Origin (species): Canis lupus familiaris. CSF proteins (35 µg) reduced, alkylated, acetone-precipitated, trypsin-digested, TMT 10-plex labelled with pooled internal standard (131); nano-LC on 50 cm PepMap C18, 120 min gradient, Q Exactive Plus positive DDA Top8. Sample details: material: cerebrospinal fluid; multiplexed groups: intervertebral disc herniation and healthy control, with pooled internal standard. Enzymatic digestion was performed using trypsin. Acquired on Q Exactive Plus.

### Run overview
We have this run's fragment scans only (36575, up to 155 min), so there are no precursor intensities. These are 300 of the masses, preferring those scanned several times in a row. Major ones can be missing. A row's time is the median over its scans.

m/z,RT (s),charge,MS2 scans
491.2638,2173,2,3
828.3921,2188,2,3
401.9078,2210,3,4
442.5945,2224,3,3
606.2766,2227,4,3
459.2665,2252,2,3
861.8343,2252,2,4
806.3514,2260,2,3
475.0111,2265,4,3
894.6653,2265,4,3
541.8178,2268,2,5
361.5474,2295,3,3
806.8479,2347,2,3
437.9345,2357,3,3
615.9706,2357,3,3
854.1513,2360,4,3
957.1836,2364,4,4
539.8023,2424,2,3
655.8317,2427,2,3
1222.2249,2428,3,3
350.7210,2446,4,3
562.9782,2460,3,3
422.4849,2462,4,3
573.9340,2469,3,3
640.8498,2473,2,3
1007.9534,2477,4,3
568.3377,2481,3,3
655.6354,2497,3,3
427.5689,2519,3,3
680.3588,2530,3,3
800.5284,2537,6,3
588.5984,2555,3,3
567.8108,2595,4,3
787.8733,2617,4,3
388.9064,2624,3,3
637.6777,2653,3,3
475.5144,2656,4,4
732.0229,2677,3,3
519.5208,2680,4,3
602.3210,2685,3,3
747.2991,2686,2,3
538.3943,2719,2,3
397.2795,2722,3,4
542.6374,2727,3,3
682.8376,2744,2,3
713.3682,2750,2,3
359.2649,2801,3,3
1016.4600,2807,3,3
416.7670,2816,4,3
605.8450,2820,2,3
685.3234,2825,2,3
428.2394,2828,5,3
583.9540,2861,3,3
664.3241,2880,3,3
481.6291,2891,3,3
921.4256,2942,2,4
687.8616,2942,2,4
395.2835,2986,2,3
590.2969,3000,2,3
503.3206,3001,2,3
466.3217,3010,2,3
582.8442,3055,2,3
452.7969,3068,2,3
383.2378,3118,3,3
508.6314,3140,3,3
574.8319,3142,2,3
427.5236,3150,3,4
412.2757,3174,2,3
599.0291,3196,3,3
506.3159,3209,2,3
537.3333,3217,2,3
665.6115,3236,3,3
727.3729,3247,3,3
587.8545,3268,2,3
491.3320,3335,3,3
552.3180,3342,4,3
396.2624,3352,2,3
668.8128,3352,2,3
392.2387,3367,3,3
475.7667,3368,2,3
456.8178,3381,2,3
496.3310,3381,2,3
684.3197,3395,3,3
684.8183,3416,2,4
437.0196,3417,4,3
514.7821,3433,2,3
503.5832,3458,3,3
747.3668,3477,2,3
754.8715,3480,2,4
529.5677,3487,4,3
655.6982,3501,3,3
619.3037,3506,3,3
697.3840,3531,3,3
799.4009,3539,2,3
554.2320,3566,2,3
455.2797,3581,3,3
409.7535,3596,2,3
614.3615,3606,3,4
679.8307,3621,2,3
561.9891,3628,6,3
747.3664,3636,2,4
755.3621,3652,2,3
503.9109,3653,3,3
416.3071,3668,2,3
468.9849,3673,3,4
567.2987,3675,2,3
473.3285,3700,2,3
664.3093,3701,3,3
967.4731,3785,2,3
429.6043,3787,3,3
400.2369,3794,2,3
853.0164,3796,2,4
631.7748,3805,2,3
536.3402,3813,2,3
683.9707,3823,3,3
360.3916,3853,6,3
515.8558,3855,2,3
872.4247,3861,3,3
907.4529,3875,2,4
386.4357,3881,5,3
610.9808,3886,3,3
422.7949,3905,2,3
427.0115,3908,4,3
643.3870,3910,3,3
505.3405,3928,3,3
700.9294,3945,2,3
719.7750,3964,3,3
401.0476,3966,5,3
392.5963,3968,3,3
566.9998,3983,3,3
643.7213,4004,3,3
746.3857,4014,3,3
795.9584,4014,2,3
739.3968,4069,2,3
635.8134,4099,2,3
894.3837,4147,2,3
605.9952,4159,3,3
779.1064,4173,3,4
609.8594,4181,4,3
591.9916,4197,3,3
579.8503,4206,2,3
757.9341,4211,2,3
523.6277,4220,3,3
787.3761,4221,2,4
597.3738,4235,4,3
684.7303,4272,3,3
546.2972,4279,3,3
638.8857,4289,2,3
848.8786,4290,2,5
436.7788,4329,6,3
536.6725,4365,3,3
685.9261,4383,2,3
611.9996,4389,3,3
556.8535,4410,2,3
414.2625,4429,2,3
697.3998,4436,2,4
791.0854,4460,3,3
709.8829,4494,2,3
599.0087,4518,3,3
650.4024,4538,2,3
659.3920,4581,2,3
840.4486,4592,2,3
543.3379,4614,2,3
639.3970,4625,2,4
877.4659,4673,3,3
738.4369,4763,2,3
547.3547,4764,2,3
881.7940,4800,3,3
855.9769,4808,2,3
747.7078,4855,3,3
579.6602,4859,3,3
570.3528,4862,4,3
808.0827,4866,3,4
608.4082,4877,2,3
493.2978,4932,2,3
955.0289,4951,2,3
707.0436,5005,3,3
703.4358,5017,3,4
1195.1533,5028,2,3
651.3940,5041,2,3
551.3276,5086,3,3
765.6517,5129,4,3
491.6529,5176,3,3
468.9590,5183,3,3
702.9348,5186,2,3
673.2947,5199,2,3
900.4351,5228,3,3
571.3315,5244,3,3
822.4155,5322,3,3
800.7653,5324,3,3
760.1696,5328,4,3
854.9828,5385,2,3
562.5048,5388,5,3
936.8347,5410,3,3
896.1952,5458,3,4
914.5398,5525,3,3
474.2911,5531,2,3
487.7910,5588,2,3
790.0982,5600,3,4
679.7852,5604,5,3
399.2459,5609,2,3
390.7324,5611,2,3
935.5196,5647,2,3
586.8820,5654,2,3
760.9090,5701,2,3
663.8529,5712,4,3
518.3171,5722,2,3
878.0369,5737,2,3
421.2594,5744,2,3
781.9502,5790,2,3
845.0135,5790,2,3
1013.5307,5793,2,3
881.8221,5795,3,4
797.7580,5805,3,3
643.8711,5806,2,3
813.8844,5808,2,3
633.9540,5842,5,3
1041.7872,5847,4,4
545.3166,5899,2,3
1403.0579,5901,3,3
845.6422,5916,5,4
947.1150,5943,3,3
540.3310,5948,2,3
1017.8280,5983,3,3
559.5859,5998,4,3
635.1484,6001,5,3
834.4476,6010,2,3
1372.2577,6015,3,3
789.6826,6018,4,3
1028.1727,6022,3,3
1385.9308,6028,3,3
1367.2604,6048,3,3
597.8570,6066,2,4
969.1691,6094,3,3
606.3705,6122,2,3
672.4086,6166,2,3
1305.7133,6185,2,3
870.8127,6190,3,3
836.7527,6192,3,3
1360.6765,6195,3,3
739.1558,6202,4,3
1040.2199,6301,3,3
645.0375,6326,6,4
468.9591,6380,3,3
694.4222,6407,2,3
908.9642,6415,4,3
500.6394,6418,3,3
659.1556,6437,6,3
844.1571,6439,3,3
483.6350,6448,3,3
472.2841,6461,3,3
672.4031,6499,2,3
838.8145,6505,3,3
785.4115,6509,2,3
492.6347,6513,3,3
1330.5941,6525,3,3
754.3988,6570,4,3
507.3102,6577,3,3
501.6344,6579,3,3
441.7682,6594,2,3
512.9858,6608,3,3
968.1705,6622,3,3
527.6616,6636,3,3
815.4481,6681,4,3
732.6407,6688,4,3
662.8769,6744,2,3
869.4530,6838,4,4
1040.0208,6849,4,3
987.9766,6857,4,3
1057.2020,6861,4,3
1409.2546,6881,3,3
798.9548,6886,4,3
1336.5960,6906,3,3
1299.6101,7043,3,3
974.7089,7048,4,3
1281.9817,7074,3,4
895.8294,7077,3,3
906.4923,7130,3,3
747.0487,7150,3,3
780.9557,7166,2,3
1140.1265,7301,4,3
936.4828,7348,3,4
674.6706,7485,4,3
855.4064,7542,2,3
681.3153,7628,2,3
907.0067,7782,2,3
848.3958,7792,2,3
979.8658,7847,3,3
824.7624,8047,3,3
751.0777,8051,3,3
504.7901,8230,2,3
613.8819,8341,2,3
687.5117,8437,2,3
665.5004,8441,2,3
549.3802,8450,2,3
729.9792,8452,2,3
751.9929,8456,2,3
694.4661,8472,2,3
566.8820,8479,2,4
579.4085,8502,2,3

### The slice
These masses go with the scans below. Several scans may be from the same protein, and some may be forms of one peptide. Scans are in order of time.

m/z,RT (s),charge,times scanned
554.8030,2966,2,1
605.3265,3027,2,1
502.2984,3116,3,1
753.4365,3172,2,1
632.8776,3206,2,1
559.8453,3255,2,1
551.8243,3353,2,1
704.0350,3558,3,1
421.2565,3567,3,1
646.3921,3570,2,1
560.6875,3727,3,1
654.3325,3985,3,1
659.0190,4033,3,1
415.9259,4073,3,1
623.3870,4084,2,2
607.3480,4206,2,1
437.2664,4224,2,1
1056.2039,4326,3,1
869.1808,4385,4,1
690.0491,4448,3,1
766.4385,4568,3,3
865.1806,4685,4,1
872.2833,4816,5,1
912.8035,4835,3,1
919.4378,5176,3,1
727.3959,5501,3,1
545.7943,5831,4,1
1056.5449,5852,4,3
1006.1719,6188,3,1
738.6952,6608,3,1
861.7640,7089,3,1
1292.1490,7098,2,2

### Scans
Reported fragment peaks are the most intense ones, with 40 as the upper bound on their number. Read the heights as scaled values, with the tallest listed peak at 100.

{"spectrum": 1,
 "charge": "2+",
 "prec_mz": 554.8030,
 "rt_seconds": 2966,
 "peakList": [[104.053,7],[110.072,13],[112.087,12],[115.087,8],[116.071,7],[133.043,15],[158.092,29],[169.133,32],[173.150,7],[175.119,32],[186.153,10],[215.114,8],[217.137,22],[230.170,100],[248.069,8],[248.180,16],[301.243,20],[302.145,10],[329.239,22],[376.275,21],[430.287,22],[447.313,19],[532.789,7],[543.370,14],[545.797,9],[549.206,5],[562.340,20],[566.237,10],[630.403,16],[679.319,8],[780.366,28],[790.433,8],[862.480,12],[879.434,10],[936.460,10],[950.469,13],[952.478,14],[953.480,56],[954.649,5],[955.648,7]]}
Interpretation: [+229.1629]-VTISC[+57.0215]SGR
How sure: very strong
Labelled peaks:
| m/z | ion |
|---|---|
| 230.170 | tag ion |
| 175.119 | y1 |
| 158.092 | y1-NH3 |
| 780.366 | y7 |
| 430.287 | b2 |
| 329.239 | b1 |
| 301.243 | a1 |
| 630.403 | b4 |
| 133.043 | immonium C(cam) |
| 543.370 | b3 |
| 112.087 | immonium R-NH3 |
| 302.145 | y3-NH3 |
| 566.237 | y5 |
| 545.797 | p-H2O²⁺ |
| 215.114 | y2-NH3 |
| 679.319 | y6 |
| 790.433 | b5 |
| 549.206 | y5-NH3 |

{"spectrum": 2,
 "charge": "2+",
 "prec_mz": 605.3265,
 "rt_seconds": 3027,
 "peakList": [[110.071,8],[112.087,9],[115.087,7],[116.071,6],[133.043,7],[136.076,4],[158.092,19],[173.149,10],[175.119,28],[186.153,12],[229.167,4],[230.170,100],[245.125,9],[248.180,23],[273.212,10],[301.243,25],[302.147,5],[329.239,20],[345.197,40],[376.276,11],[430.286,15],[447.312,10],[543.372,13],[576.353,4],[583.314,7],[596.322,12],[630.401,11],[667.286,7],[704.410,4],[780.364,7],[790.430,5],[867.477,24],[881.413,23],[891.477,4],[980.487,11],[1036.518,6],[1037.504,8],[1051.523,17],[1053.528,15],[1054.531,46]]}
Against scan 1, the neutral mass is about 101.05 Da heavier. Recurring here: that scan's b1, b2, b3, b4 and b5. Shifted by that mass: scan 1's y5 to 667.286 (y6 here), y6 to 780.364 (y7 here), y7 to 881.413 (y8 here).
Interpretation: [+229.1629]-VTISC[+57.0215]SGRT
How sure: very strong
Labelled peaks:
| m/z | ion |
|---|---|
| 230.170 | tag ion |
| 301.243 | a1 |
| 881.413 | y8 |
| 329.239 | b1 |
| 430.286 | b2 |
| 543.372 | b3 |
| 596.322 | p-H2O²⁺ |
| 630.401 | b4 |
| 112.087 | immonium R-NH3 |
| 667.286 | y6 |
| 133.043 | immonium C(cam) |
| 780.364 | y7 |
| 790.430 | b5 |

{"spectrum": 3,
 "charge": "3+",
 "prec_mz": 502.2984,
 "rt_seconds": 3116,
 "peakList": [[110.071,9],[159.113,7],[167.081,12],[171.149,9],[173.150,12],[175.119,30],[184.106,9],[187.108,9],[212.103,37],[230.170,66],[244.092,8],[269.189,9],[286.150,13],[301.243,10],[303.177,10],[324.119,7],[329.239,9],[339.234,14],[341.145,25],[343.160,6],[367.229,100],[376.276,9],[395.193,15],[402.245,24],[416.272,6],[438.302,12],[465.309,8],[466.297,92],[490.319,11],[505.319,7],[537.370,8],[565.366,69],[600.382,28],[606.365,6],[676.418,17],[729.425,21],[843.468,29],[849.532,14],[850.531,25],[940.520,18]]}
Interpretation: [+229.1629]-HVVPNEVVVQR
How sure: very strong
Labelled peaks:
| m/z | ion |
|---|---|
| 367.229 | b1 |
| 466.297 | b2 |
| 565.366 | b3 |
| 230.170 | tag ion |
| 212.103 | int(PN) |
| 175.119 | y1 |
| 843.468 | y7 |
| 600.382 | y5 |
| 341.145 | int(PNE) |
| 402.245 | y3 |
| 729.425 | y6 |
| 940.520 | y8 |
| 339.234 | a1 |
| 286.150 | y2-NH3 |
| 438.302 | a2 |
| 303.177 | y2 |
| 110.071 | immonium H |
| 537.370 | a3 |
| 244.092 | int(NE) |
| 343.160 | int(NEV) |

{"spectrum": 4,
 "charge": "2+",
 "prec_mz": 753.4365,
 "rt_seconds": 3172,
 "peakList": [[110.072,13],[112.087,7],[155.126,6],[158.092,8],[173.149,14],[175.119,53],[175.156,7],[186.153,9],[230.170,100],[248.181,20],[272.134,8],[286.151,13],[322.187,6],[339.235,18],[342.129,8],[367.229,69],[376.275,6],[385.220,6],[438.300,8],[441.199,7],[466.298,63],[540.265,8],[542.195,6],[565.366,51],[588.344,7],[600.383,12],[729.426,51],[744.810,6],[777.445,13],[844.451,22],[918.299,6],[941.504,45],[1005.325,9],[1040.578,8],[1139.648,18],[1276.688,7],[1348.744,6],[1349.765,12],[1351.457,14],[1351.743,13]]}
Against scan 3, this peptide measures about 0.99 Da heavier. The peaks in common include scan 3's b1, b2, b3, y1, y5 and y6. Moved by the same mass: scan 3's y7 to 844.451, y8 to 941.504.
Interpretation: [+229.1629]-HVVPN[+0.9840]EVVVQR
How sure: very strong
Labelled peaks:
| m/z | ion |
|---|---|
| 230.170 | tag ion |
| 367.229 | b1 |
| 466.298 | b2 |
| 175.119 | y1 |
| 729.426 | y6 |
| 565.366 | b3 |
| 941.504 | y8 |
| 844.451 | y7 |
| 339.235 | a1 |
| 1139.648 | y10 |
| 777.445 | b5 |
| 286.151 | y2-NH3 |
| 110.072 | immonium H |
| 600.383 | y5 |
| 438.300 | a2 |
| 1040.578 | y9 |
| 540.265 | int(PN[+0.9840]EVV) |
| 158.092 | y1-NH3 |
| 342.129 | int(PN[+0.9840]E) |
| 441.199 | int(VPN[+0.9840]E) |
| 112.087 | immonium R-NH3 |
| 385.220 | y3-NH3 |

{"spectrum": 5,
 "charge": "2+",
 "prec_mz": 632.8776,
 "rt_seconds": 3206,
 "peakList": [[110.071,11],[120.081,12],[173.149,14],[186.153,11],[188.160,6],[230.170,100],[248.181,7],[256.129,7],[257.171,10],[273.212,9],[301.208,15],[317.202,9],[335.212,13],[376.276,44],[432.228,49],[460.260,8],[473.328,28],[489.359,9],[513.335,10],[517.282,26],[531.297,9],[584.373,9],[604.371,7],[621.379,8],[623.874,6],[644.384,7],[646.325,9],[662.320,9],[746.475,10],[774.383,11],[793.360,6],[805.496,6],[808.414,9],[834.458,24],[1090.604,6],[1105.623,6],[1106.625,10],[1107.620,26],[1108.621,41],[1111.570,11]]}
Interpretation: [+229.1629]-TEALSSAK[+229.1629]
How sure: strong
Labelled peaks:
| m/z | ion |
|---|---|
| 230.170 | tag ion |
| 376.276 | y1 |
| 531.297 | b3 |
| 460.260 | b2 |
| 621.379 | y4 |
| 644.384 | b4 |
| 805.496 | y6 |
| 623.874 | p-H2O²⁺ |

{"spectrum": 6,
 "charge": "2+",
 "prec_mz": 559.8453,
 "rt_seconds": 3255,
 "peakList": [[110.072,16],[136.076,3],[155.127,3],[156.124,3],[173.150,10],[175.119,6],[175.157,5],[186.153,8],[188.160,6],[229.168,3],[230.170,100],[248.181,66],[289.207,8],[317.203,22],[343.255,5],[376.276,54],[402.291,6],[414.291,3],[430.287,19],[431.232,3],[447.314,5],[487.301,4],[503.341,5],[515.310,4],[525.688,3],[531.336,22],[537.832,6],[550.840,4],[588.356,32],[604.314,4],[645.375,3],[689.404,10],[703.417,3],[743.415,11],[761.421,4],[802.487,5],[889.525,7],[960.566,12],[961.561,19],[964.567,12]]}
Interpretation: not identified

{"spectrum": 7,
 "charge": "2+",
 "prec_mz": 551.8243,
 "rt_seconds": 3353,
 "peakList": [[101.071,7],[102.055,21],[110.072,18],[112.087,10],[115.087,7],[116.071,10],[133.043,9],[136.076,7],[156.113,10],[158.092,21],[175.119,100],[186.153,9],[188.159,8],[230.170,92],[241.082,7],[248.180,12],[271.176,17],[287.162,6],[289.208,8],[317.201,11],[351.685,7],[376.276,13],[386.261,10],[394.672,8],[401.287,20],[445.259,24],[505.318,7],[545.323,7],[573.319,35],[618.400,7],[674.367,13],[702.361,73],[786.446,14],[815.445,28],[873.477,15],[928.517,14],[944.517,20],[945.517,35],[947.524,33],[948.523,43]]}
Interpretation: [+229.1629]-SGAQELLR
How sure: very strong
Labelled peaks:
| m/z | ion |
|---|---|
| 175.119 | y1 |
| 230.170 | tag ion |
| 702.361 | b5 |
| 573.319 | b4 |
| 815.445 | b6 |
| 445.259 | b3 |
| 158.092 | y1-NH3 |
| 102.055 | immonium E |
| 401.287 | y3 |
| 271.176 | y2-NH3 |
| 786.446 | y7 |
| 674.367 | a5 |
| 317.201 | b1 |
| 112.087 | immonium R-NH3 |
| 289.208 | a1 |
| 545.323 | a4 |
| 101.071 | immonium Q |

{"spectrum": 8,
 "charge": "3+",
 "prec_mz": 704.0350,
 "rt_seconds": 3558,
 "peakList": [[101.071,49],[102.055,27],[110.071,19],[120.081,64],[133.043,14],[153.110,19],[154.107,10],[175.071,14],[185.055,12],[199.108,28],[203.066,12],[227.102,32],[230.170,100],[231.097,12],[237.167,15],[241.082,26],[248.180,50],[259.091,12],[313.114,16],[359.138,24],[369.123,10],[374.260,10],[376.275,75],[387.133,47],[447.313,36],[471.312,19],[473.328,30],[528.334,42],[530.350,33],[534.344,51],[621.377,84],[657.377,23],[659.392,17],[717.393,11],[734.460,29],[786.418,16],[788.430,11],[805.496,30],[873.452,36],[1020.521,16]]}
Relative to scan 5, this peptide measures about 845.34 Da heavier. Recurring here: that scan's y1, y4 and y6.
Interpretation: DSQEEEK[+229.1629]TEALSSAK[+229.1629]
How sure: very strong
Labelled peaks:
| m/z | ion |
|---|---|
| 230.170 | tag ion |
| 621.377 | y4 |
| 376.275 | y1 |
| 534.344 | y3 |
| 101.071 | immonium Q |
| 447.313 | y2 |
| 805.496 | y6 |
| 734.460 | y5 |
| 102.055 | immonium E |
| 659.392 | int(K[+229.1629]TEA) |
| 313.114 | b3-H2O |
| 175.071 | a2 |
| 185.055 | b2-H2O |
| 203.066 | b2 |
| 717.393 | int(EEK[+229.1629]T) |

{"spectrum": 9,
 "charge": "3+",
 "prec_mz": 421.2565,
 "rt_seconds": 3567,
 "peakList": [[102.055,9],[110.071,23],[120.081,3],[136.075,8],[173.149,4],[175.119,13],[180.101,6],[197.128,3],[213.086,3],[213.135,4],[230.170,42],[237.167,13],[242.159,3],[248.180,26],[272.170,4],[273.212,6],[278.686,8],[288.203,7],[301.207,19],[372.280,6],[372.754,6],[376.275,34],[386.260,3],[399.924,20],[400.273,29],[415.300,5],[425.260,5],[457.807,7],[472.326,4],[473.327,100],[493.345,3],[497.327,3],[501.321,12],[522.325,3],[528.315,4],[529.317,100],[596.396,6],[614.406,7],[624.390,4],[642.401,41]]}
Interpretation: [+229.1629]-AVEIM[+15.9949]PK[+229.1629]
How sure: very strong
Labelled peaks:
| m/z | ion |
|---|---|
| 473.327 | y2 |
| 529.317 | b3 |
| 230.170 | tag ion |
| 642.401 | b4 |
| 376.275 | y1 |
| 400.273 | b2 |
| 399.924 | p-CH4SO³⁺ |
| 301.207 | b1 |
| 237.167 | y2²⁺ |
| 501.321 | a3 |
| 102.055 | immonium E |
| 614.406 | a4 |
| 372.280 | a2 |
| 273.212 | a1 |
| 624.390 | b4-H2O |

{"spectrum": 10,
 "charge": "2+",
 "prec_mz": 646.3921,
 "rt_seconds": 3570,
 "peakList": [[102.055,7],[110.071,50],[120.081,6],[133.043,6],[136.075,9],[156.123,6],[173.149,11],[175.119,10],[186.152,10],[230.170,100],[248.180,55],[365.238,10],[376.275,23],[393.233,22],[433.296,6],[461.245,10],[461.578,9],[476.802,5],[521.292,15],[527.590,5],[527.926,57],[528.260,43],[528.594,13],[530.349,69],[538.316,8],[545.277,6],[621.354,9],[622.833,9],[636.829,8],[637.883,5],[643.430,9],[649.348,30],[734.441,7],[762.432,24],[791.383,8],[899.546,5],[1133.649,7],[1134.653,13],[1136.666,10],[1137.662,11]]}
Interpretation: [+229.1629]-YQQLPGK[+229.1629]
How sure: very strong
Labelled peaks:
| m/z | ion |
|---|---|
| 230.170 | tag ion |
| 530.349 | y3 |
| 649.348 | b3 |
| 762.432 | b4 |
| 376.275 | y1 |
| 393.233 | b1 |
| 521.292 | b2 |
| 365.238 | a1 |
| 643.430 | y4 |
| 621.354 | a3 |
| 136.075 | immonium Y |
| 734.441 | a4 |
| 433.296 | y2 |
| 899.546 | y6 |
| 637.883 | p-NH3²⁺ |

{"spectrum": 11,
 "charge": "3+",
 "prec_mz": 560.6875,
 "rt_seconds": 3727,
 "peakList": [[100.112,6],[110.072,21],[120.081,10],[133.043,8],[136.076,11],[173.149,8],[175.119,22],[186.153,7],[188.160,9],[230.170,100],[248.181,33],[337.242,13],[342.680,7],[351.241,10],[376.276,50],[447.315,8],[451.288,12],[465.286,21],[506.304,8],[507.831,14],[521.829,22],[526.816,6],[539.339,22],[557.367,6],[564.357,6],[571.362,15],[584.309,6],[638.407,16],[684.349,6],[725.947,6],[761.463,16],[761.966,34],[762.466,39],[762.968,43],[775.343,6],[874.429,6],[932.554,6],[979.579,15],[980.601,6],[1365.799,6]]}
Interpretation: [+229.1629]-GGK[+229.1629]PMIVYK[+229.1629]
How sure: very strong
Labelled peaks:
| m/z | ion |
|---|---|
| 230.170 | tag ion |
| 376.276 | y1 |
| 539.339 | y2 |
| 521.829 | b6²⁺ |
| 465.286 | b5²⁺ |
| 638.407 | y3 |
| 571.362 | b7²⁺ |
| 979.579 | y6 |
| 136.076 | immonium Y |
| 351.241 | b3²⁺ |

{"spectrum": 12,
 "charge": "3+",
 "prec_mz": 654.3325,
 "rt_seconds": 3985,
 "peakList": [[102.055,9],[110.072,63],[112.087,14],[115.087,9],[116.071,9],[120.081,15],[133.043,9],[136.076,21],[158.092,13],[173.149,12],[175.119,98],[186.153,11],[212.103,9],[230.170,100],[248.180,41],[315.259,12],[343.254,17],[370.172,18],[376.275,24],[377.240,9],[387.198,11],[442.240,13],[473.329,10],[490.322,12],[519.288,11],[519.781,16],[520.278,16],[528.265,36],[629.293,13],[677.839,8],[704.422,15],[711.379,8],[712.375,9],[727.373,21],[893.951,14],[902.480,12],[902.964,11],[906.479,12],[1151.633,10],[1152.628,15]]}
Interpretation: [+229.1629]-LLMDSDGDRPSGVPDR via the M+2 peak
How sure: strong
Labelled peaks:
| m/z | ion |
|---|---|
| 230.170 | tag ion |
| 175.119 | y1 |
| 528.265 | y10²⁺ |
| 727.373 | y7 |
| 370.172 | y3-NH3 |
| 343.254 | b1 |
| 112.087 | immonium R-NH3 |
| 442.240 | y8²⁺ |
| 629.293 | y12²⁺ |
| 158.092 | y1-NH3 |
| 315.259 | a1 |
| 387.198 | y3 |

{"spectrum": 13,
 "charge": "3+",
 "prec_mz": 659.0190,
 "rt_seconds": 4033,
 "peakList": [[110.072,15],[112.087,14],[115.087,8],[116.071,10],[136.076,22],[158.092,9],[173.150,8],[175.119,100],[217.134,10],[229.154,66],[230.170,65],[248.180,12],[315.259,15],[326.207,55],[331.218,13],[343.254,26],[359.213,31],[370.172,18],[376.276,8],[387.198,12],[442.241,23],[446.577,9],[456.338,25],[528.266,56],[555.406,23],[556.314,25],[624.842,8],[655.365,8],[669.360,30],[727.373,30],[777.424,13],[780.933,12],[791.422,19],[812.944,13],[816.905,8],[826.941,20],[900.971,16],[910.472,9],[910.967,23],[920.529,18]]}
Interpretation: [+229.1629]-LLVYSDGDRPSGVPDR
How sure: very strong
Labelled peaks:
| m/z | ion |
|---|---|
| 175.119 | y1 |
| 230.170 | tag ion |
| 528.266 | y10²⁺ |
| 727.373 | y7 |
| 343.254 | b1 |
| 456.338 | b2 |
| 555.406 | b3 |
| 442.241 | y8²⁺ |
| 136.076 | immonium Y |
| 370.172 | y3-NH3 |
| 920.529 | b6 |
| 900.971 | b15²⁺ |
| 315.259 | a1 |
| 112.087 | immonium R-NH3 |
| 387.198 | y3 |
| 158.092 | y1-NH3 |
| 816.905 | y15²⁺ |
| 624.842 | b9²⁺ |

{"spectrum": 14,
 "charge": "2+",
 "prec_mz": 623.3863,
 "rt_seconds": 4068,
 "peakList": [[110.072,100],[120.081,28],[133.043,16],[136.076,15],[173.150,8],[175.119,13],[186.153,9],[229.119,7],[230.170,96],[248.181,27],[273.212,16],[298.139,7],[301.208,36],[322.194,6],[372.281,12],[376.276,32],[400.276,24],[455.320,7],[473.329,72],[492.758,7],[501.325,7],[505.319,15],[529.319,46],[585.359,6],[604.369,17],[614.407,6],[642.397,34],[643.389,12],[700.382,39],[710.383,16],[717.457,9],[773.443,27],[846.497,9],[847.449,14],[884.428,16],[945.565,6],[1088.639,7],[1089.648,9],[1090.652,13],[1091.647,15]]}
Against scan 9, this peptide measures about 15.99 Da lighter. Recurring here: scan 9's b1, b2, b3, b4, y1 and y2.
Interpretation: [+229.1629]-AVEIMPK[+229.1629]
How sure: very strong
Labelled peaks:
| m/z | ion |
|---|---|
| 230.170 | tag ion |
| 473.329 | y2 |
| 529.319 | b3 |
| 301.208 | b1 |
| 642.397 | b4 |
| 376.276 | y1 |
| 773.443 | b5 |
| 400.276 | b2 |
| 604.369 | y3 |
| 273.212 | a1 |
| 372.281 | a2 |
| 717.457 | y4 |
| 846.497 | y5 |
| 229.119 | int(VE) |
| 455.320 | y2-H2O |
| 501.325 | a3 |
| 945.565 | y6 |
| 614.407 | a4 |

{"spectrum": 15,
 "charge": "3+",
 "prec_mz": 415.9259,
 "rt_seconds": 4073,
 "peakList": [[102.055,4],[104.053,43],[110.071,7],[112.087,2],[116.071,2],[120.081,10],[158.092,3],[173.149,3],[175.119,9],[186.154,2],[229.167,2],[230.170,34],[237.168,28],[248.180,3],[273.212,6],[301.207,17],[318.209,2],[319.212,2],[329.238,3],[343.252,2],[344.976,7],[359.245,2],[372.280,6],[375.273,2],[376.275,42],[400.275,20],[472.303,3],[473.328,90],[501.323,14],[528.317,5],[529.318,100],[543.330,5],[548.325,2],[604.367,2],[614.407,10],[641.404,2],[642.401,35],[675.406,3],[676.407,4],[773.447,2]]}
Same neutral mass as scan 14, in a different charge state and at about the same time. Recurring here: scan 14's b1, b2, b3, b4, b5, y1, y2 and y3.
Interpretation: [+229.1629]-AVEIMPK[+229.1629]
How sure: very strong
Labelled peaks:
| m/z | ion |
|---|---|
| 529.318 | b3 |
| 473.328 | y2 |
| 104.053 | immonium M |
| 376.275 | y1 |
| 642.401 | b4 |
| 230.170 | tag ion |
| 237.168 | y2²⁺ |
| 400.275 | b2 |
| 301.207 | b1 |
| 501.323 | a3 |
| 614.407 | a4 |
| 372.280 | a2 |
| 273.212 | a1 |
| 102.055 | immonium E |
| 359.245 | y1-NH3 |
| 604.367 | y3 |
| 773.447 | b5 |

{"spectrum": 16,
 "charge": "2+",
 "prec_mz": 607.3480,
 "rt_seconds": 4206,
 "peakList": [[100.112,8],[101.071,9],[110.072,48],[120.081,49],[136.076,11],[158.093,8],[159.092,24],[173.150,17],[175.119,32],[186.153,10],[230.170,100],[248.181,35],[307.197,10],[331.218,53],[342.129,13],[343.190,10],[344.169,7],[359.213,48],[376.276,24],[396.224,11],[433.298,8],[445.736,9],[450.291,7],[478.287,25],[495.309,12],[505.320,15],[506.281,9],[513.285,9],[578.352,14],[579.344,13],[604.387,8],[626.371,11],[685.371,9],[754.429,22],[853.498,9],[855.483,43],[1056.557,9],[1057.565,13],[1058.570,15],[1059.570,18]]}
Interpretation: [+229.1629]-EPGLQVWR
How sure: very strong
Labelled peaks:
| m/z | ion |
|---|---|
| 230.170 | tag ion |
| 331.218 | a1 |
| 359.213 | b1 |
| 855.483 | y7 |
| 175.119 | y1 |
| 159.092 | immonium W |
| 754.429 | b5 |
| 396.224 | int(PGLQ) |
| 626.371 | b4 |
| 343.190 | y2-H2O |
| 853.498 | b6 |
| 513.285 | b3 |
| 101.071 | immonium Q |
| 158.093 | y1-NH3 |
| 344.169 | y2-NH3 |

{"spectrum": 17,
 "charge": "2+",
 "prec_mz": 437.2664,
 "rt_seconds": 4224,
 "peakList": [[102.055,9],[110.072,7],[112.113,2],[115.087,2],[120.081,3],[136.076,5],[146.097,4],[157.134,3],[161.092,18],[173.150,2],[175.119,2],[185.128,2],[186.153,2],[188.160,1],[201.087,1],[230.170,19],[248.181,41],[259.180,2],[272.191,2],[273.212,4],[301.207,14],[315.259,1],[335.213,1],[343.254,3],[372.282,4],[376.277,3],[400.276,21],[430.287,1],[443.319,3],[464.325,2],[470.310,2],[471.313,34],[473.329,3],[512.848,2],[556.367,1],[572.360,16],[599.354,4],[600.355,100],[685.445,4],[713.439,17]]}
Interpretation: [+229.1629]-AVAELAA
How sure: weak
Labelled peaks:
| m/z | ion |
|---|---|
| 600.355 | b4 |
| 471.313 | b3 |
| 400.276 | b2 |
| 230.170 | tag ion |
| 161.092 | y2 |
| 713.439 | b5 |
| 572.360 | a4 |
| 301.207 | b1 |
| 102.055 | immonium E |
| 273.212 | a1 |
| 685.445 | a5 |
| 372.282 | a2 |
| 157.134 | int(LA-CO) |
| 443.319 | a3 |
| 185.128 | int(LA) |
| 201.087 | int(AE) |

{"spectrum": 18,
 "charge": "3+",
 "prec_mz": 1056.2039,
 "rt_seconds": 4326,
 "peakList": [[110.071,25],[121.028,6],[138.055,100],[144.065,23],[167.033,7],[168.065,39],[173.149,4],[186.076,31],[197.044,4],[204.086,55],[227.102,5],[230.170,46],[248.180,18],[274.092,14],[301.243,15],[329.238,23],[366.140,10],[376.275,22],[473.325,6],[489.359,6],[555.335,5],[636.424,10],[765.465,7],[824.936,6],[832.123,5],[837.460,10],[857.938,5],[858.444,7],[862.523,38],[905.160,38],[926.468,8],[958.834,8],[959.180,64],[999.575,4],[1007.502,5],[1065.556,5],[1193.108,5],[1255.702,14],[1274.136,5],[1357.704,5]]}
Interpretation: [+229.1629]-VPEARPSSMVVEHPEFLK[+229.1629], carrying O-linked sugar of composition HexNAc1Hex1NeuAc1 (+656.228 Da) at an undetermined site
How sure: strong
Labelled peaks:
| m/z | ion |
|---|---|
| 138.055 | oxonium HexNAc fragment |
| 204.086 | oxonium HexNAc |
| 230.170 | tag ion |
| 168.065 | oxonium HexNAc-2H2O |
| 905.160 | Y1³⁺ |
| 862.523 | y5 |
| 186.076 | oxonium HexNAc-H2O |
| 110.071 | immonium H |
| 144.065 | oxonium HexNAc fragment |
| 329.238 | b1 |
| 376.275 | y1 |
| 301.243 | a1 |
| 274.092 | oxonium NeuAc-H2O |
| 1255.702 | Y0²⁺ |
| 366.140 | oxonium HexHexNAc |
| 837.460 | Y0³⁺ |
| 636.424 | y3 |
| 765.465 | y4 |
| 489.359 | y2 |
| 824.936 | b13²⁺ |
| 555.335 | b3 |
| 227.102 | int(PE) |
| 999.575 | y6 |

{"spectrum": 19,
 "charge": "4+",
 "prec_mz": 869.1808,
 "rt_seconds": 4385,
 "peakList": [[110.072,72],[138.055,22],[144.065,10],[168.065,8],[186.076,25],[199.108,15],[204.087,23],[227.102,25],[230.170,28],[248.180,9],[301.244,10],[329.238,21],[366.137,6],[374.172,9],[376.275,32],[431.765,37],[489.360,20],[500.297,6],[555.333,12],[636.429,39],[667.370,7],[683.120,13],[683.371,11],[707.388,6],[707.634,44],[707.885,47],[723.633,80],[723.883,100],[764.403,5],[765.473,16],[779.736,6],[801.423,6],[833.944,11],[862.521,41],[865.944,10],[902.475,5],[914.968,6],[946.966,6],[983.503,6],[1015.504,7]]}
Interpretation: [+229.1629]-VPEARPSSM[+15.9949]VVEHPEFLK[+229.1629] and O-linked sugar of composition HexNAc1Hex1NeuAc2 (+947.323 Da), position not fixed by the fragments
How sure: strong
Labelled peaks:
| m/z | ion |
|---|---|
| 110.072 | immonium H |
| 862.521 | y5 |
| 636.429 | y3 |
| 431.765 | y5²⁺ |
| 376.275 | y1 |
| 230.170 | tag ion |
| 227.102 | int(PE) |
| 186.076 | oxonium HexNAc-H2O |
| 204.087 | oxonium HexNAc |
| 138.055 | oxonium HexNAc fragment |
| 329.238 | b1 |
| 489.360 | y2 |
| 765.473 | y4 |
| 199.108 | int(PE-CO) |
| 683.120 | Y1⁴⁺ |
| 555.333 | b3 |
| 683.371 | Y1⁴⁺ 13C |
| 301.244 | a1 |
| 144.065 | oxonium HexNAc fragment |
| 374.172 | int(PEF) |
| 168.065 | oxonium HexNAc-2H2O |
| 500.297 | y6²⁺ |
| 366.137 | oxonium HexHexNAc |
| 764.403 | b12²⁺ |

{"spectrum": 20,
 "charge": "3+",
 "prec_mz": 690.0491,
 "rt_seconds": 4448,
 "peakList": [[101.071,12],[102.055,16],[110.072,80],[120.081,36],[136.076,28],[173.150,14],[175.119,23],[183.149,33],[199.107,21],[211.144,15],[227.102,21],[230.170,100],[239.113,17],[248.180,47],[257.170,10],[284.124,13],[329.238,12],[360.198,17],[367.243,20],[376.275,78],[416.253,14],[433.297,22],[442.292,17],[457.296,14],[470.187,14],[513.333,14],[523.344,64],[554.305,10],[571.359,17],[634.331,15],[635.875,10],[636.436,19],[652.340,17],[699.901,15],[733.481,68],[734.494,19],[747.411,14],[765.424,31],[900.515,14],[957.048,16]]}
Interpretation: HTQVSVLPEGGETPLFK[+229.1629]
How sure: strong
Labelled peaks:
| m/z | ion |
|---|---|
| 230.170 | tag ion |
| 110.072 | immonium H |
| 376.275 | y1 |
| 733.481 | y4 |
| 523.344 | y2 |
| 120.081 | immonium F |
| 183.149 | int(LP-CO) |
| 765.424 | b7 |
| 227.102 | int(PE) |
| 199.107 | int(TP) |
| 367.243 | y4²⁺ |
| 239.113 | b2 |
| 652.340 | b6 |
| 102.055 | immonium E |
| 634.331 | b6-H2O |
| 699.901 | y11-H2O²⁺ |
| 211.144 | int(LP) |
| 470.187 | int(PEGGE) |
| 747.411 | b7-H2O |
| 284.124 | int(PEG) |
| 101.071 | immonium Q |

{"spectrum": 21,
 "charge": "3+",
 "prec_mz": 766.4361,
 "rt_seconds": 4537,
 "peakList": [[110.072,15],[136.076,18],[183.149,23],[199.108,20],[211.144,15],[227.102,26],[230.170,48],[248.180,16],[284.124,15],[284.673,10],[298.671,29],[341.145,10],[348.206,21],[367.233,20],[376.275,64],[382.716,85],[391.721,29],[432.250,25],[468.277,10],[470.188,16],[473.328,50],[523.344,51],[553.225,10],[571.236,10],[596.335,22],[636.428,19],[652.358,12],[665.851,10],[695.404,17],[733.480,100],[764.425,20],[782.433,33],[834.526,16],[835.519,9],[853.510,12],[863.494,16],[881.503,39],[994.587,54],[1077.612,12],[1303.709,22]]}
Relative to scan 20, the neutral mass is about 229.16 Da heavier. The peaks in common include that scan's y1, y2 and y4. Shifted by that mass: scan 20's b2 to 468.277, b6 to 881.503, b7 to 994.587.
Interpretation: [+229.1629]-HTQVSVLPEGGETPLFK[+229.1629]
How sure: very strong
Labelled peaks:
| m/z | ion |
|---|---|
| 733.480 | y4 |
| 382.716 | b5-H2O²⁺ |
| 376.275 | y1 |
| 994.587 | b7 |
| 523.344 | y2 |
| 230.170 | tag ion |
| 881.503 | b6 |
| 782.433 | b5 |
| 391.721 | b5²⁺ |
| 298.671 | b3²⁺ |
| 227.102 | int(PE) |
| 432.250 | b6-H2O²⁺ |
| 183.149 | int(LP-CO) |
| 596.335 | b3 |
| 1303.709 | y10 |
| 348.206 | b4²⁺ |
| 199.108 | int(TP) |
| 367.233 | b1 |
| 764.425 | b5-H2O |
| 636.428 | y3 |
| 695.404 | b4 |
| 863.494 | b6-H2O |
| 470.188 | int(PEGGE) |
| 834.526 | y5 |
| 284.124 | int(PEG) |
| 110.072 | immonium H |
| 211.144 | int(LP) |
| 1077.612 | y8 |
| 853.510 | a6 |
| 652.358 | y10²⁺ |
| 468.277 | b2 |
| 571.236 | int(PEGGET) |
| 341.145 | int(PEGG) |

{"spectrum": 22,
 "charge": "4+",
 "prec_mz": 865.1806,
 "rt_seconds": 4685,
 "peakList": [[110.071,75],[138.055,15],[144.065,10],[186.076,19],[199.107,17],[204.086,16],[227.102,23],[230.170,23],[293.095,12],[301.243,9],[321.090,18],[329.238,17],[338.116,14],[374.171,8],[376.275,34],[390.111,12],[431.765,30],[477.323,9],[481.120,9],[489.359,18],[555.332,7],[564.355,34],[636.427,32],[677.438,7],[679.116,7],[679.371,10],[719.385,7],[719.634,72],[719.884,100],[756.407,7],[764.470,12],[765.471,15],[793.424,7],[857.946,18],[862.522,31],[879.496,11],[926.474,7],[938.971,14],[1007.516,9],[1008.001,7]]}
Interpretation: [+229.1629]-VPEARPSSMVVEHPEFLK[+229.1629] with O-linked sugar of composition HexNAc1Hex1NeuAc2 (+947.323 Da) (unlocalised)
How sure: strong
Labelled peaks:
| m/z | ion |
|---|---|
| 110.071 | immonium H |
| 376.275 | y1 |
| 636.427 | y3 |
| 862.522 | y5 |
| 431.765 | y5²⁺ |
| 230.170 | tag ion |
| 227.102 | int(PE) |
| 186.076 | oxonium HexNAc-H2O |
| 489.359 | y2 |
| 199.107 | int(PE-CO) |
| 329.238 | b1 |
| 204.086 | oxonium HexNAc |
| 765.471 | y4 |
| 138.055 | oxonium HexNAc fragment |
| 144.065 | oxonium HexNAc fragment |
| 679.371 | Y1⁴⁺ 13C |
| 301.243 | a1 |
| 374.171 | int(PEF) |
| 555.332 | b3 |
| 756.407 | b12²⁺ |
| 679.116 | Y1⁴⁺ |

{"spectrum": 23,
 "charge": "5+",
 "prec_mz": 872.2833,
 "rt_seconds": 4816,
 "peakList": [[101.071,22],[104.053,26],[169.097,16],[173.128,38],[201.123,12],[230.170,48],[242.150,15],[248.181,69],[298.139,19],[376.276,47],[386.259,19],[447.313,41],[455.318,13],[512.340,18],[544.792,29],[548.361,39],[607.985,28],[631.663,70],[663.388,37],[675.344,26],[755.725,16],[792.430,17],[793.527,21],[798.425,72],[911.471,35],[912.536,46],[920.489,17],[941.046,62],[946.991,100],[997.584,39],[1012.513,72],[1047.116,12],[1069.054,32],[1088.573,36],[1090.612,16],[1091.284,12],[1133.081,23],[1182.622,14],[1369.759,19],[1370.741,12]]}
Interpretation: [+229.1629]-GRAQVHVSEEGAEPEAM[+15.9949]LQVLGPK[+229.1629]PALPAGAEDTAK[+229.1629]
How sure: strong
Not ruled out: [+229.1629]-GRAQVHVSEEGAEP[+15.9949]EAMLQVLGPK[+229.1629]PALPAGAEDTAK[+229.1629] (very weak)
Localization is not certain.
Labelled peaks under the best match:
| m/z | ion |
|---|---|
| 941.046 | y15²⁺ |
| 230.170 | tag ion |
| 376.276 | y1 |
| 912.536 | y14²⁺ |
| 447.313 | y2 |
| 997.584 | y16²⁺ |
| 548.361 | y3 |
| 663.388 | y4 |
| 1088.573 | y9 |
| 544.792 | y9²⁺ |
| 104.053 | immonium M |
| 101.071 | immonium Q |
| 298.139 | int(AEP) |
| 1369.759 | y12 |
| 512.340 | int(GPK[+229.1629]) |
| 792.430 | y5 |
| 920.489 | y7 |
| 1047.116 | y17²⁺ |

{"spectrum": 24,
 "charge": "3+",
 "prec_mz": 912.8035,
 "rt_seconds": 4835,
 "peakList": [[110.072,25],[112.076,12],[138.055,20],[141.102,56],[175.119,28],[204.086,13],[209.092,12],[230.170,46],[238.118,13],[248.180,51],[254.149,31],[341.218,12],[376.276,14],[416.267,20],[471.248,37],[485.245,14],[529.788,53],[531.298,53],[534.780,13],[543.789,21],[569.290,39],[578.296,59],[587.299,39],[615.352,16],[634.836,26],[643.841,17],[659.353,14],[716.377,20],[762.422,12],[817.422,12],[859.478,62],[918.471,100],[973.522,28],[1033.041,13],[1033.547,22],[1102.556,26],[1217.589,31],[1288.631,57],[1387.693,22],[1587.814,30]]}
Interpretation: [+229.1629]-VSNGAGTM[+15.9949]SVSLVADENPFAQGALR
How sure: strong
Labelled peaks:
| m/z | ion |
|---|---|
| 859.478 | y8 |
| 1288.631 | y12 |
| 230.170 | tag ion |
| 1217.589 | y11 |
| 1587.814 | y15 |
| 175.119 | y1 |
| 973.522 | y9 |
| 1102.556 | y10 |
| 1387.693 | y13 |
| 416.267 | b2 |
| 615.352 | y6 |
| 762.422 | y7 |

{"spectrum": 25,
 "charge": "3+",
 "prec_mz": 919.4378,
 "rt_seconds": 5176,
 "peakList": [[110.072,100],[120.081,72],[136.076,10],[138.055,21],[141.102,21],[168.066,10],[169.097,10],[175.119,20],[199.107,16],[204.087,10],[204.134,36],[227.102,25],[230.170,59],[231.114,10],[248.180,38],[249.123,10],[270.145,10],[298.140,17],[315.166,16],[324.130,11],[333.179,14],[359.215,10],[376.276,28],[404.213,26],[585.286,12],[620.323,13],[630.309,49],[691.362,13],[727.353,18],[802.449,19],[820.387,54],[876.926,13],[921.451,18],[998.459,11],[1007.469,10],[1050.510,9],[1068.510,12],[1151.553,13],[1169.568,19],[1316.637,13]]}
Interpretation: [+229.1629]-EFNAETFTFHADIC[+57.0215]TLSEK[+229.1629] and a calcium ion in place of two protons (+37.947 Da), position not fixed by the fragments
How sure: strong
Labelled peaks:
| m/z | ion |
|---|---|
| 110.072 | immonium H |
| 120.081 | immonium F |
| 230.170 | tag ion |
| 376.276 | y1 |
| 1169.568 | b8 |
| 727.353 | b10²⁺ |
| 921.451 | b6 |
| 1316.637 | b9 |
| 1151.553 | b8-H2O |
| 876.926 | b13²⁺ |
| 620.323 | b3 |
| 691.362 | b4 |
| 1068.510 | b7 |
| 324.130 | int(HAD) |
| 998.459 | b15-H2O²⁺ |
| 249.123 | int(TF) |
| 359.215 | b1 |
| 231.114 | int(TF-H2O) |
| 1007.469 | b15²⁺ |
| 1050.510 | b7-H2O |

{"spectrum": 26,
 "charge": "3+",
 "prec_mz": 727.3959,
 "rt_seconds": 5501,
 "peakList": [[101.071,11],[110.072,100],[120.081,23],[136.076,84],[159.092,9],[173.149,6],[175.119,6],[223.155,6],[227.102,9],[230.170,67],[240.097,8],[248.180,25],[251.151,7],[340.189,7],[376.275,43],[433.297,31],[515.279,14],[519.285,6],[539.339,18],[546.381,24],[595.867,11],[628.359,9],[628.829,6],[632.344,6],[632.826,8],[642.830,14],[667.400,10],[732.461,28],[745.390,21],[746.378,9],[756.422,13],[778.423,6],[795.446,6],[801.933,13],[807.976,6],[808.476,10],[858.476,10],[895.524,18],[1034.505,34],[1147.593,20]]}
Interpretation: [+229.1629]-NGNLQYDLHYWLGK[+229.1629] via the M+1 peak
How sure: very strong
Labelled peaks:
| m/z | ion |
|---|---|
| 110.072 | immonium H |
| 136.076 | immonium Y |
| 230.170 | tag ion |
| 376.275 | y1 |
| 1034.505 | b7 |
| 433.297 | y2 |
| 732.461 | y4 |
| 546.381 | y3 |
| 1147.593 | b8 |
| 895.524 | y5 |
| 642.830 | b9²⁺ |
| 515.279 | b3 |
| 756.422 | b5 |
| 101.071 | immonium Q |
| 628.359 | b4 |
| 159.092 | immonium W |
| 251.151 | int(LH) |
| 223.155 | int(LH-CO) |

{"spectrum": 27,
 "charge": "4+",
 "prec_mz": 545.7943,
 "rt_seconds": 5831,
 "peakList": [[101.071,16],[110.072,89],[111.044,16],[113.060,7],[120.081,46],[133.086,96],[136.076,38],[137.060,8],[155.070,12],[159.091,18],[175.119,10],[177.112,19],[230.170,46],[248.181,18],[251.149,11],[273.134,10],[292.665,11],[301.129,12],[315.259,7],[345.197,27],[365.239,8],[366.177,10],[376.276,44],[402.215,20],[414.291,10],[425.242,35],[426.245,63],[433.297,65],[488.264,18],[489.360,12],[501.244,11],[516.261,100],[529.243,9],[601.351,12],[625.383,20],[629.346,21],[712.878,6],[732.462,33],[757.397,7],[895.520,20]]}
Interpretation: [+229.1629]-N[+0.9840]GNLQYDLHYWLGK[+229.1629]
How sure: very strong
Labelled peaks:
| m/z | ion |
|---|---|
| 516.261 | b3 |
| 110.072 | immonium H |
| 433.297 | y2 |
| 230.170 | tag ion |
| 376.276 | y1 |
| 136.076 | immonium Y |
| 732.462 | y4 |
| 345.197 | b1 |
| 629.346 | b4 |
| 895.520 | y5 |
| 402.215 | b2 |
| 159.091 | immonium W |
| 488.264 | a3 |
| 101.071 | immonium Q |
| 301.129 | int(HY) |
| 601.351 | a4 |
| 251.149 | int(LH) |
| 366.177 | int(DLH) |
| 273.134 | int(HY-CO) |
| 529.243 | int(YDLH) |
| 757.397 | b5 |

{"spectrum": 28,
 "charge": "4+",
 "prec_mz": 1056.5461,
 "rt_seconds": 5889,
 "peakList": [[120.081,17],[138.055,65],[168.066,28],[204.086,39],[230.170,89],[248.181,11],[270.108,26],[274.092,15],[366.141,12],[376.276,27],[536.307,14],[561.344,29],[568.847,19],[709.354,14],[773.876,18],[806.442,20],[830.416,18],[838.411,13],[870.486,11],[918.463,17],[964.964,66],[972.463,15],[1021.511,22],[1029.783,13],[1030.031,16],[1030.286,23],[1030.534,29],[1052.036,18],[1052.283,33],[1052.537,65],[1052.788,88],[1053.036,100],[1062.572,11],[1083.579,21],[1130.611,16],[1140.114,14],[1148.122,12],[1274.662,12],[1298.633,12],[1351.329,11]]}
Interpretation: no peptide assigned

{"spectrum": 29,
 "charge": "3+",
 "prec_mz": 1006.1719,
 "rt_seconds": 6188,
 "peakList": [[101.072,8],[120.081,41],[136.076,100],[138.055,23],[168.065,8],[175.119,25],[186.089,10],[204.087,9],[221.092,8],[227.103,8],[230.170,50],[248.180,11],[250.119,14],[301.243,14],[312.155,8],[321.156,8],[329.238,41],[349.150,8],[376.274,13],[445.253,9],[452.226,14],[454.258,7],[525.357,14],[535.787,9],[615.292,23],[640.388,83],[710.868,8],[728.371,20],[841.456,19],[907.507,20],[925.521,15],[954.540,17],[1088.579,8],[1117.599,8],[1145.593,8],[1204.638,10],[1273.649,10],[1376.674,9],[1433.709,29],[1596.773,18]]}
Interpretation: [+229.1629]-VPVDPSTYGQFYGGDSYIILYNYR
How sure: very strong
Labelled peaks:
| m/z | ion |
|---|---|
| 136.076 | immonium Y |
| 640.388 | b4 |
| 230.170 | tag ion |
| 329.238 | b1 |
| 120.081 | immonium F |
| 1433.709 | y12 |
| 175.119 | y1 |
| 615.292 | y4 |
| 907.507 | b7-H2O |
| 728.371 | y5 |
| 841.456 | y6 |
| 1596.773 | y13 |
| 954.540 | y7 |
| 925.521 | b7 |
| 301.243 | a1 |
| 525.357 | b3 |
| 452.226 | y3 |
| 1204.638 | y9 |
| 186.089 | int(GQ) |
| 1273.649 | b10 |
| 1376.674 | y11 |
| 1117.599 | y8 |
| 221.092 | int(YG) |
| 349.150 | int(YGQ) |
| 1088.579 | b8 |
| 321.156 | y2-NH3 |
| 1145.593 | b9 |
| 101.072 | immonium Q |
| 312.155 | int(PVD) |

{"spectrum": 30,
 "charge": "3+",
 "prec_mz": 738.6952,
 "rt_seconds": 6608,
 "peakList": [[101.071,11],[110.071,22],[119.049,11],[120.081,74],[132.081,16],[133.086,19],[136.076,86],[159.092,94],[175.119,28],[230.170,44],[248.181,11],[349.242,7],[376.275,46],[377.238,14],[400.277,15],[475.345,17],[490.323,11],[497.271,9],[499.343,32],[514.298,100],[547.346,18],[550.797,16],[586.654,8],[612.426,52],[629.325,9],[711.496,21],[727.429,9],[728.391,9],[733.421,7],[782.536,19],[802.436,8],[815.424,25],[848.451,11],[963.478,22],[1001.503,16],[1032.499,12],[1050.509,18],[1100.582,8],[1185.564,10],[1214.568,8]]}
Interpretation: [+229.1629]-FLGWDDSYWSVDPLER
How sure: very strong
Labelled peaks:
| m/z | ion |
|---|---|
| 514.298 | y4 |
| 159.092 | immonium W |
| 136.076 | immonium Y |
| 120.081 | immonium F |
| 230.170 | tag ion |
| 175.119 | y1 |
| 815.424 | y7 |
| 963.478 | b6 |
| 547.346 | b3 |
| 1050.509 | b7 |
| 1001.503 | y8 |
| 377.238 | b1 |
| 1032.499 | b7-H2O |
| 490.323 | b2 |
| 848.451 | b5 |
| 629.325 | y5 |
| 728.391 | y6 |
| 497.271 | y4-NH3 |
| 349.242 | a1 |
| 733.421 | b4 |

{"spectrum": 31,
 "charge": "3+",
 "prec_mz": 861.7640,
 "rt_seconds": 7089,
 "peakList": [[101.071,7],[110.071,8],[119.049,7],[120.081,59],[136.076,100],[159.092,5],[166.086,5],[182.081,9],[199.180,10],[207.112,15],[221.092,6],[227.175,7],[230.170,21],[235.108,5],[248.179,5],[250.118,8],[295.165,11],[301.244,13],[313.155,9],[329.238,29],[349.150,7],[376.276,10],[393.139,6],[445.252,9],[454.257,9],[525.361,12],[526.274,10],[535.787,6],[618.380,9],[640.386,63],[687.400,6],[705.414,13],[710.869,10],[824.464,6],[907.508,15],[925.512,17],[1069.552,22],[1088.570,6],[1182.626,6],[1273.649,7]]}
Compared with scan 29, the neutral mass is about 433.22 Da lighter. The peaks in common include that scan's b1, b3, b4, b7, b8 and b10.
Interpretation: [+229.1629]-VPVDPSTYGQFYGGDSYIILY
How sure: strong
Labelled peaks:
| m/z | ion |
|---|---|
| 136.076 | immonium Y |
| 640.386 | b4 |
| 120.081 | immonium F |
| 329.238 | b1 |
| 230.170 | tag ion |
| 925.512 | b7 |
| 907.508 | b7-H2O |
| 301.244 | a1 |
| 525.361 | b3 |
| 295.165 | y2 |
| 199.180 | int(II-CO) |
| 182.081 | y1 |
| 101.071 | immonium Q |
| 227.175 | int(II) |
| 349.150 | int(YGQ) |
| 1273.649 | b10 |
| 221.092 | int(YG) |
| 824.464 | b6 |
| 393.139 | int(YGGD) |
| 1088.570 | b8 |

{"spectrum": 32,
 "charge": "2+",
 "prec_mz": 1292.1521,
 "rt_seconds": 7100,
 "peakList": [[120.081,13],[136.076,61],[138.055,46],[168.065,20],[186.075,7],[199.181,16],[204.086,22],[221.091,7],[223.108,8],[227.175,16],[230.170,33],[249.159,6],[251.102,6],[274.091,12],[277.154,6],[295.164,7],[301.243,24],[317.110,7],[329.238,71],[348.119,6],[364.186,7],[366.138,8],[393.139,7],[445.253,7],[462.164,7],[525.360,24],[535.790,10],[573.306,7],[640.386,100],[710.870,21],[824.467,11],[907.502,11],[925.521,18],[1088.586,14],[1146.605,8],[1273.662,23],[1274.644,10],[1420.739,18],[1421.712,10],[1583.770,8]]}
Same neutral mass as scan 31, at another charge and at about the same time. Recurring here: that scan's b1, b3, b4, b6, b7, b8, b10 and y2.
Interpretation: [+229.1629]-VPVDPSTYGQFYGGDSYIILY
How sure: very strong
Labelled peaks:
| m/z | ion |
|---|---|
| 640.386 | b4 |
| 329.238 | b1 |
| 136.076 | immonium Y |
| 230.170 | tag ion |
| 301.243 | a1 |
| 525.360 | b3 |
| 1273.662 | b10 |
| 925.521 | b7 |
| 1420.739 | b11 |
| 199.181 | int(II-CO) |
| 227.175 | int(II) |
| 1088.586 | b8 |
| 120.081 | immonium F |
| 824.467 | b6 |
| 907.502 | b7-H2O |
| 1583.770 | b12 |
| 223.108 | int(SY-CO) |
| 295.164 | y2 |
| 393.139 | int(YGGD) |
| 364.186 | int(SYI) |
| 221.091 | int(YG) |
| 317.110 | int(GGDS) |
| 277.154 | y2-H2O |
| 251.102 | int(SY) |

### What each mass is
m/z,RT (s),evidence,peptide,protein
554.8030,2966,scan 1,[+229.1629]-VTISC[+57.0215]SGR,Ig-like domain-containing protein (A0A8C0NYH0)
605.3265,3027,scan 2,[+229.1629]-VTISC[+57.0215]SGRT,Ig-like domain-containing protein (A0A8C0NYH0)
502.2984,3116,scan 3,[+229.1629]-HVVPNEVVVQR,GSN
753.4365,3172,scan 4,[+229.1629]-HVVPN[+0.9840]EVVVQR,GSN
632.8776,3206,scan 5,[+229.1629]-TEALSSAK[+229.1629],GSN
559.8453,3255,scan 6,unlabelled,-
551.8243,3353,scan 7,[+229.1629]-SGAQELLR,GSN
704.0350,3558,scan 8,DSQEEEK[+229.1629]TEALSSAK[+229.1629],GSN
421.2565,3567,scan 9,[+229.1629]-AVEIM[+15.9949]PK[+229.1629],GSN
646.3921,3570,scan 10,[+229.1629]-YQQLPGK[+229.1629],Ig-like domain-containing protein (A0A8C0NYH0)
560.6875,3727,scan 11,[+229.1629]-GGK[+229.1629]PMIVYK[+229.1629],GSN
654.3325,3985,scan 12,[+229.1629]-LLMDSDGDRPSGVPDR via the M+2 peak,Ig-like domain-containing protein (A0A8C0NYH0)
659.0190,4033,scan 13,[+229.1629]-LLVYSDGDRPSGVPDR,a variant or close relative of Ig-like domain-containing protein (A0A8C0NYH0)
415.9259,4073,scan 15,[+229.1629]-AVEIMPK[+229.1629],GSN
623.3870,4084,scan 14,[+229.1629]-AVEIMPK[+229.1629],GSN
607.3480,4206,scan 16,[+229.1629]-EPGLQVWR,GSN
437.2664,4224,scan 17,[+229.1629]-AVAELAA (uncertain),"GSN, if the peptide is right"
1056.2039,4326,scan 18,"[+229.1629]-VPEARPSSMVVEHPEFLK[+229.1629] and O-linked sugar of composition HexNAc1Hex1NeuAc1 (+656.228 Da), position not fixed by the fragments",GSN
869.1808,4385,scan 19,"[+229.1629]-VPEARPSSM[+15.9949]VVEHPEFLK[+229.1629] plus O-linked sugar of composition HexNAc1Hex1NeuAc2 (+947.323 Da), site not determined",GSN
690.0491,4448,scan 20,HTQVSVLPEGGETPLFK[+229.1629],GSN
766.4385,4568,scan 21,[+229.1629]-HTQVSVLPEGGETPLFK[+229.1629],GSN
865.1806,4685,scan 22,[+229.1629]-VPEARPSSMVVEHPEFLK[+229.1629] with O-linked sugar of composition HexNAc1Hex1NeuAc2 (+947.323 Da); the site is not settled,GSN
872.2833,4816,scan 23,[+229.1629]-GRAQVHVSEEGAEPEAM[+15.9949]LQVLGPK[+229.1629]PALPAGAEDTAK[+229.1629] (site uncertain),GSN
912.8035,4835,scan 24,[+229.1629]-VSNGAGTM[+15.9949]SVSLVADENPFAQGALR,GSN
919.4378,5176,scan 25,[+229.1629]-EFNAETFTFHADIC[+57.0215]TLSEK[+229.1629] with a calcium ion in place of two protons (+37.947 Da); the site is not settled,"ALB of Homo sapiens, a contaminant"
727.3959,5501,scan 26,[+229.1629]-NGNLQYDLHYWLGK[+229.1629] via the M+1 peak,GSN
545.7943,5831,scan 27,[+229.1629]-N[+0.9840]GNLQYDLHYWLGK[+229.1629],GSN
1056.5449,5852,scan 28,unlabelled,-
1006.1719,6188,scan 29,[+229.1629]-VPVDPSTYGQFYGGDSYIILYNYR,GSN
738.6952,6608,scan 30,[+229.1629]-FLGWDDSYWSVDPLER,GSN
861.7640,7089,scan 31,[+229.1629]-VPVDPSTYGQFYGGDSYIILY,GSN
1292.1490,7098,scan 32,[+229.1629]-VPVDPSTYGQFYGGDSYIILY,GSN

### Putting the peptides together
- Scans 1, 2, 10, 12 and 13: 5 peptides of Ig-like domain-containing protein (A0A8C0NYH0) or of its close relatives.
- Scans 3, 4, 5, 7, 8, 9, 11, 14, 15, 16, 18, 19, 20, 21, 22, 23, 24, 26, 27, 29, 30, 31 and 32: 15 peptides of Gelsolin (GSN, A0A8P0N6J4). These scans cover residues 41-58, 62-69, 102-115, 175-185, 251-286, 300-324, 371-387, 455-478, 537-545, 575-581, 613-620, 711-725 and 757-772 of its 779 residues. Scan 17 may belong here too.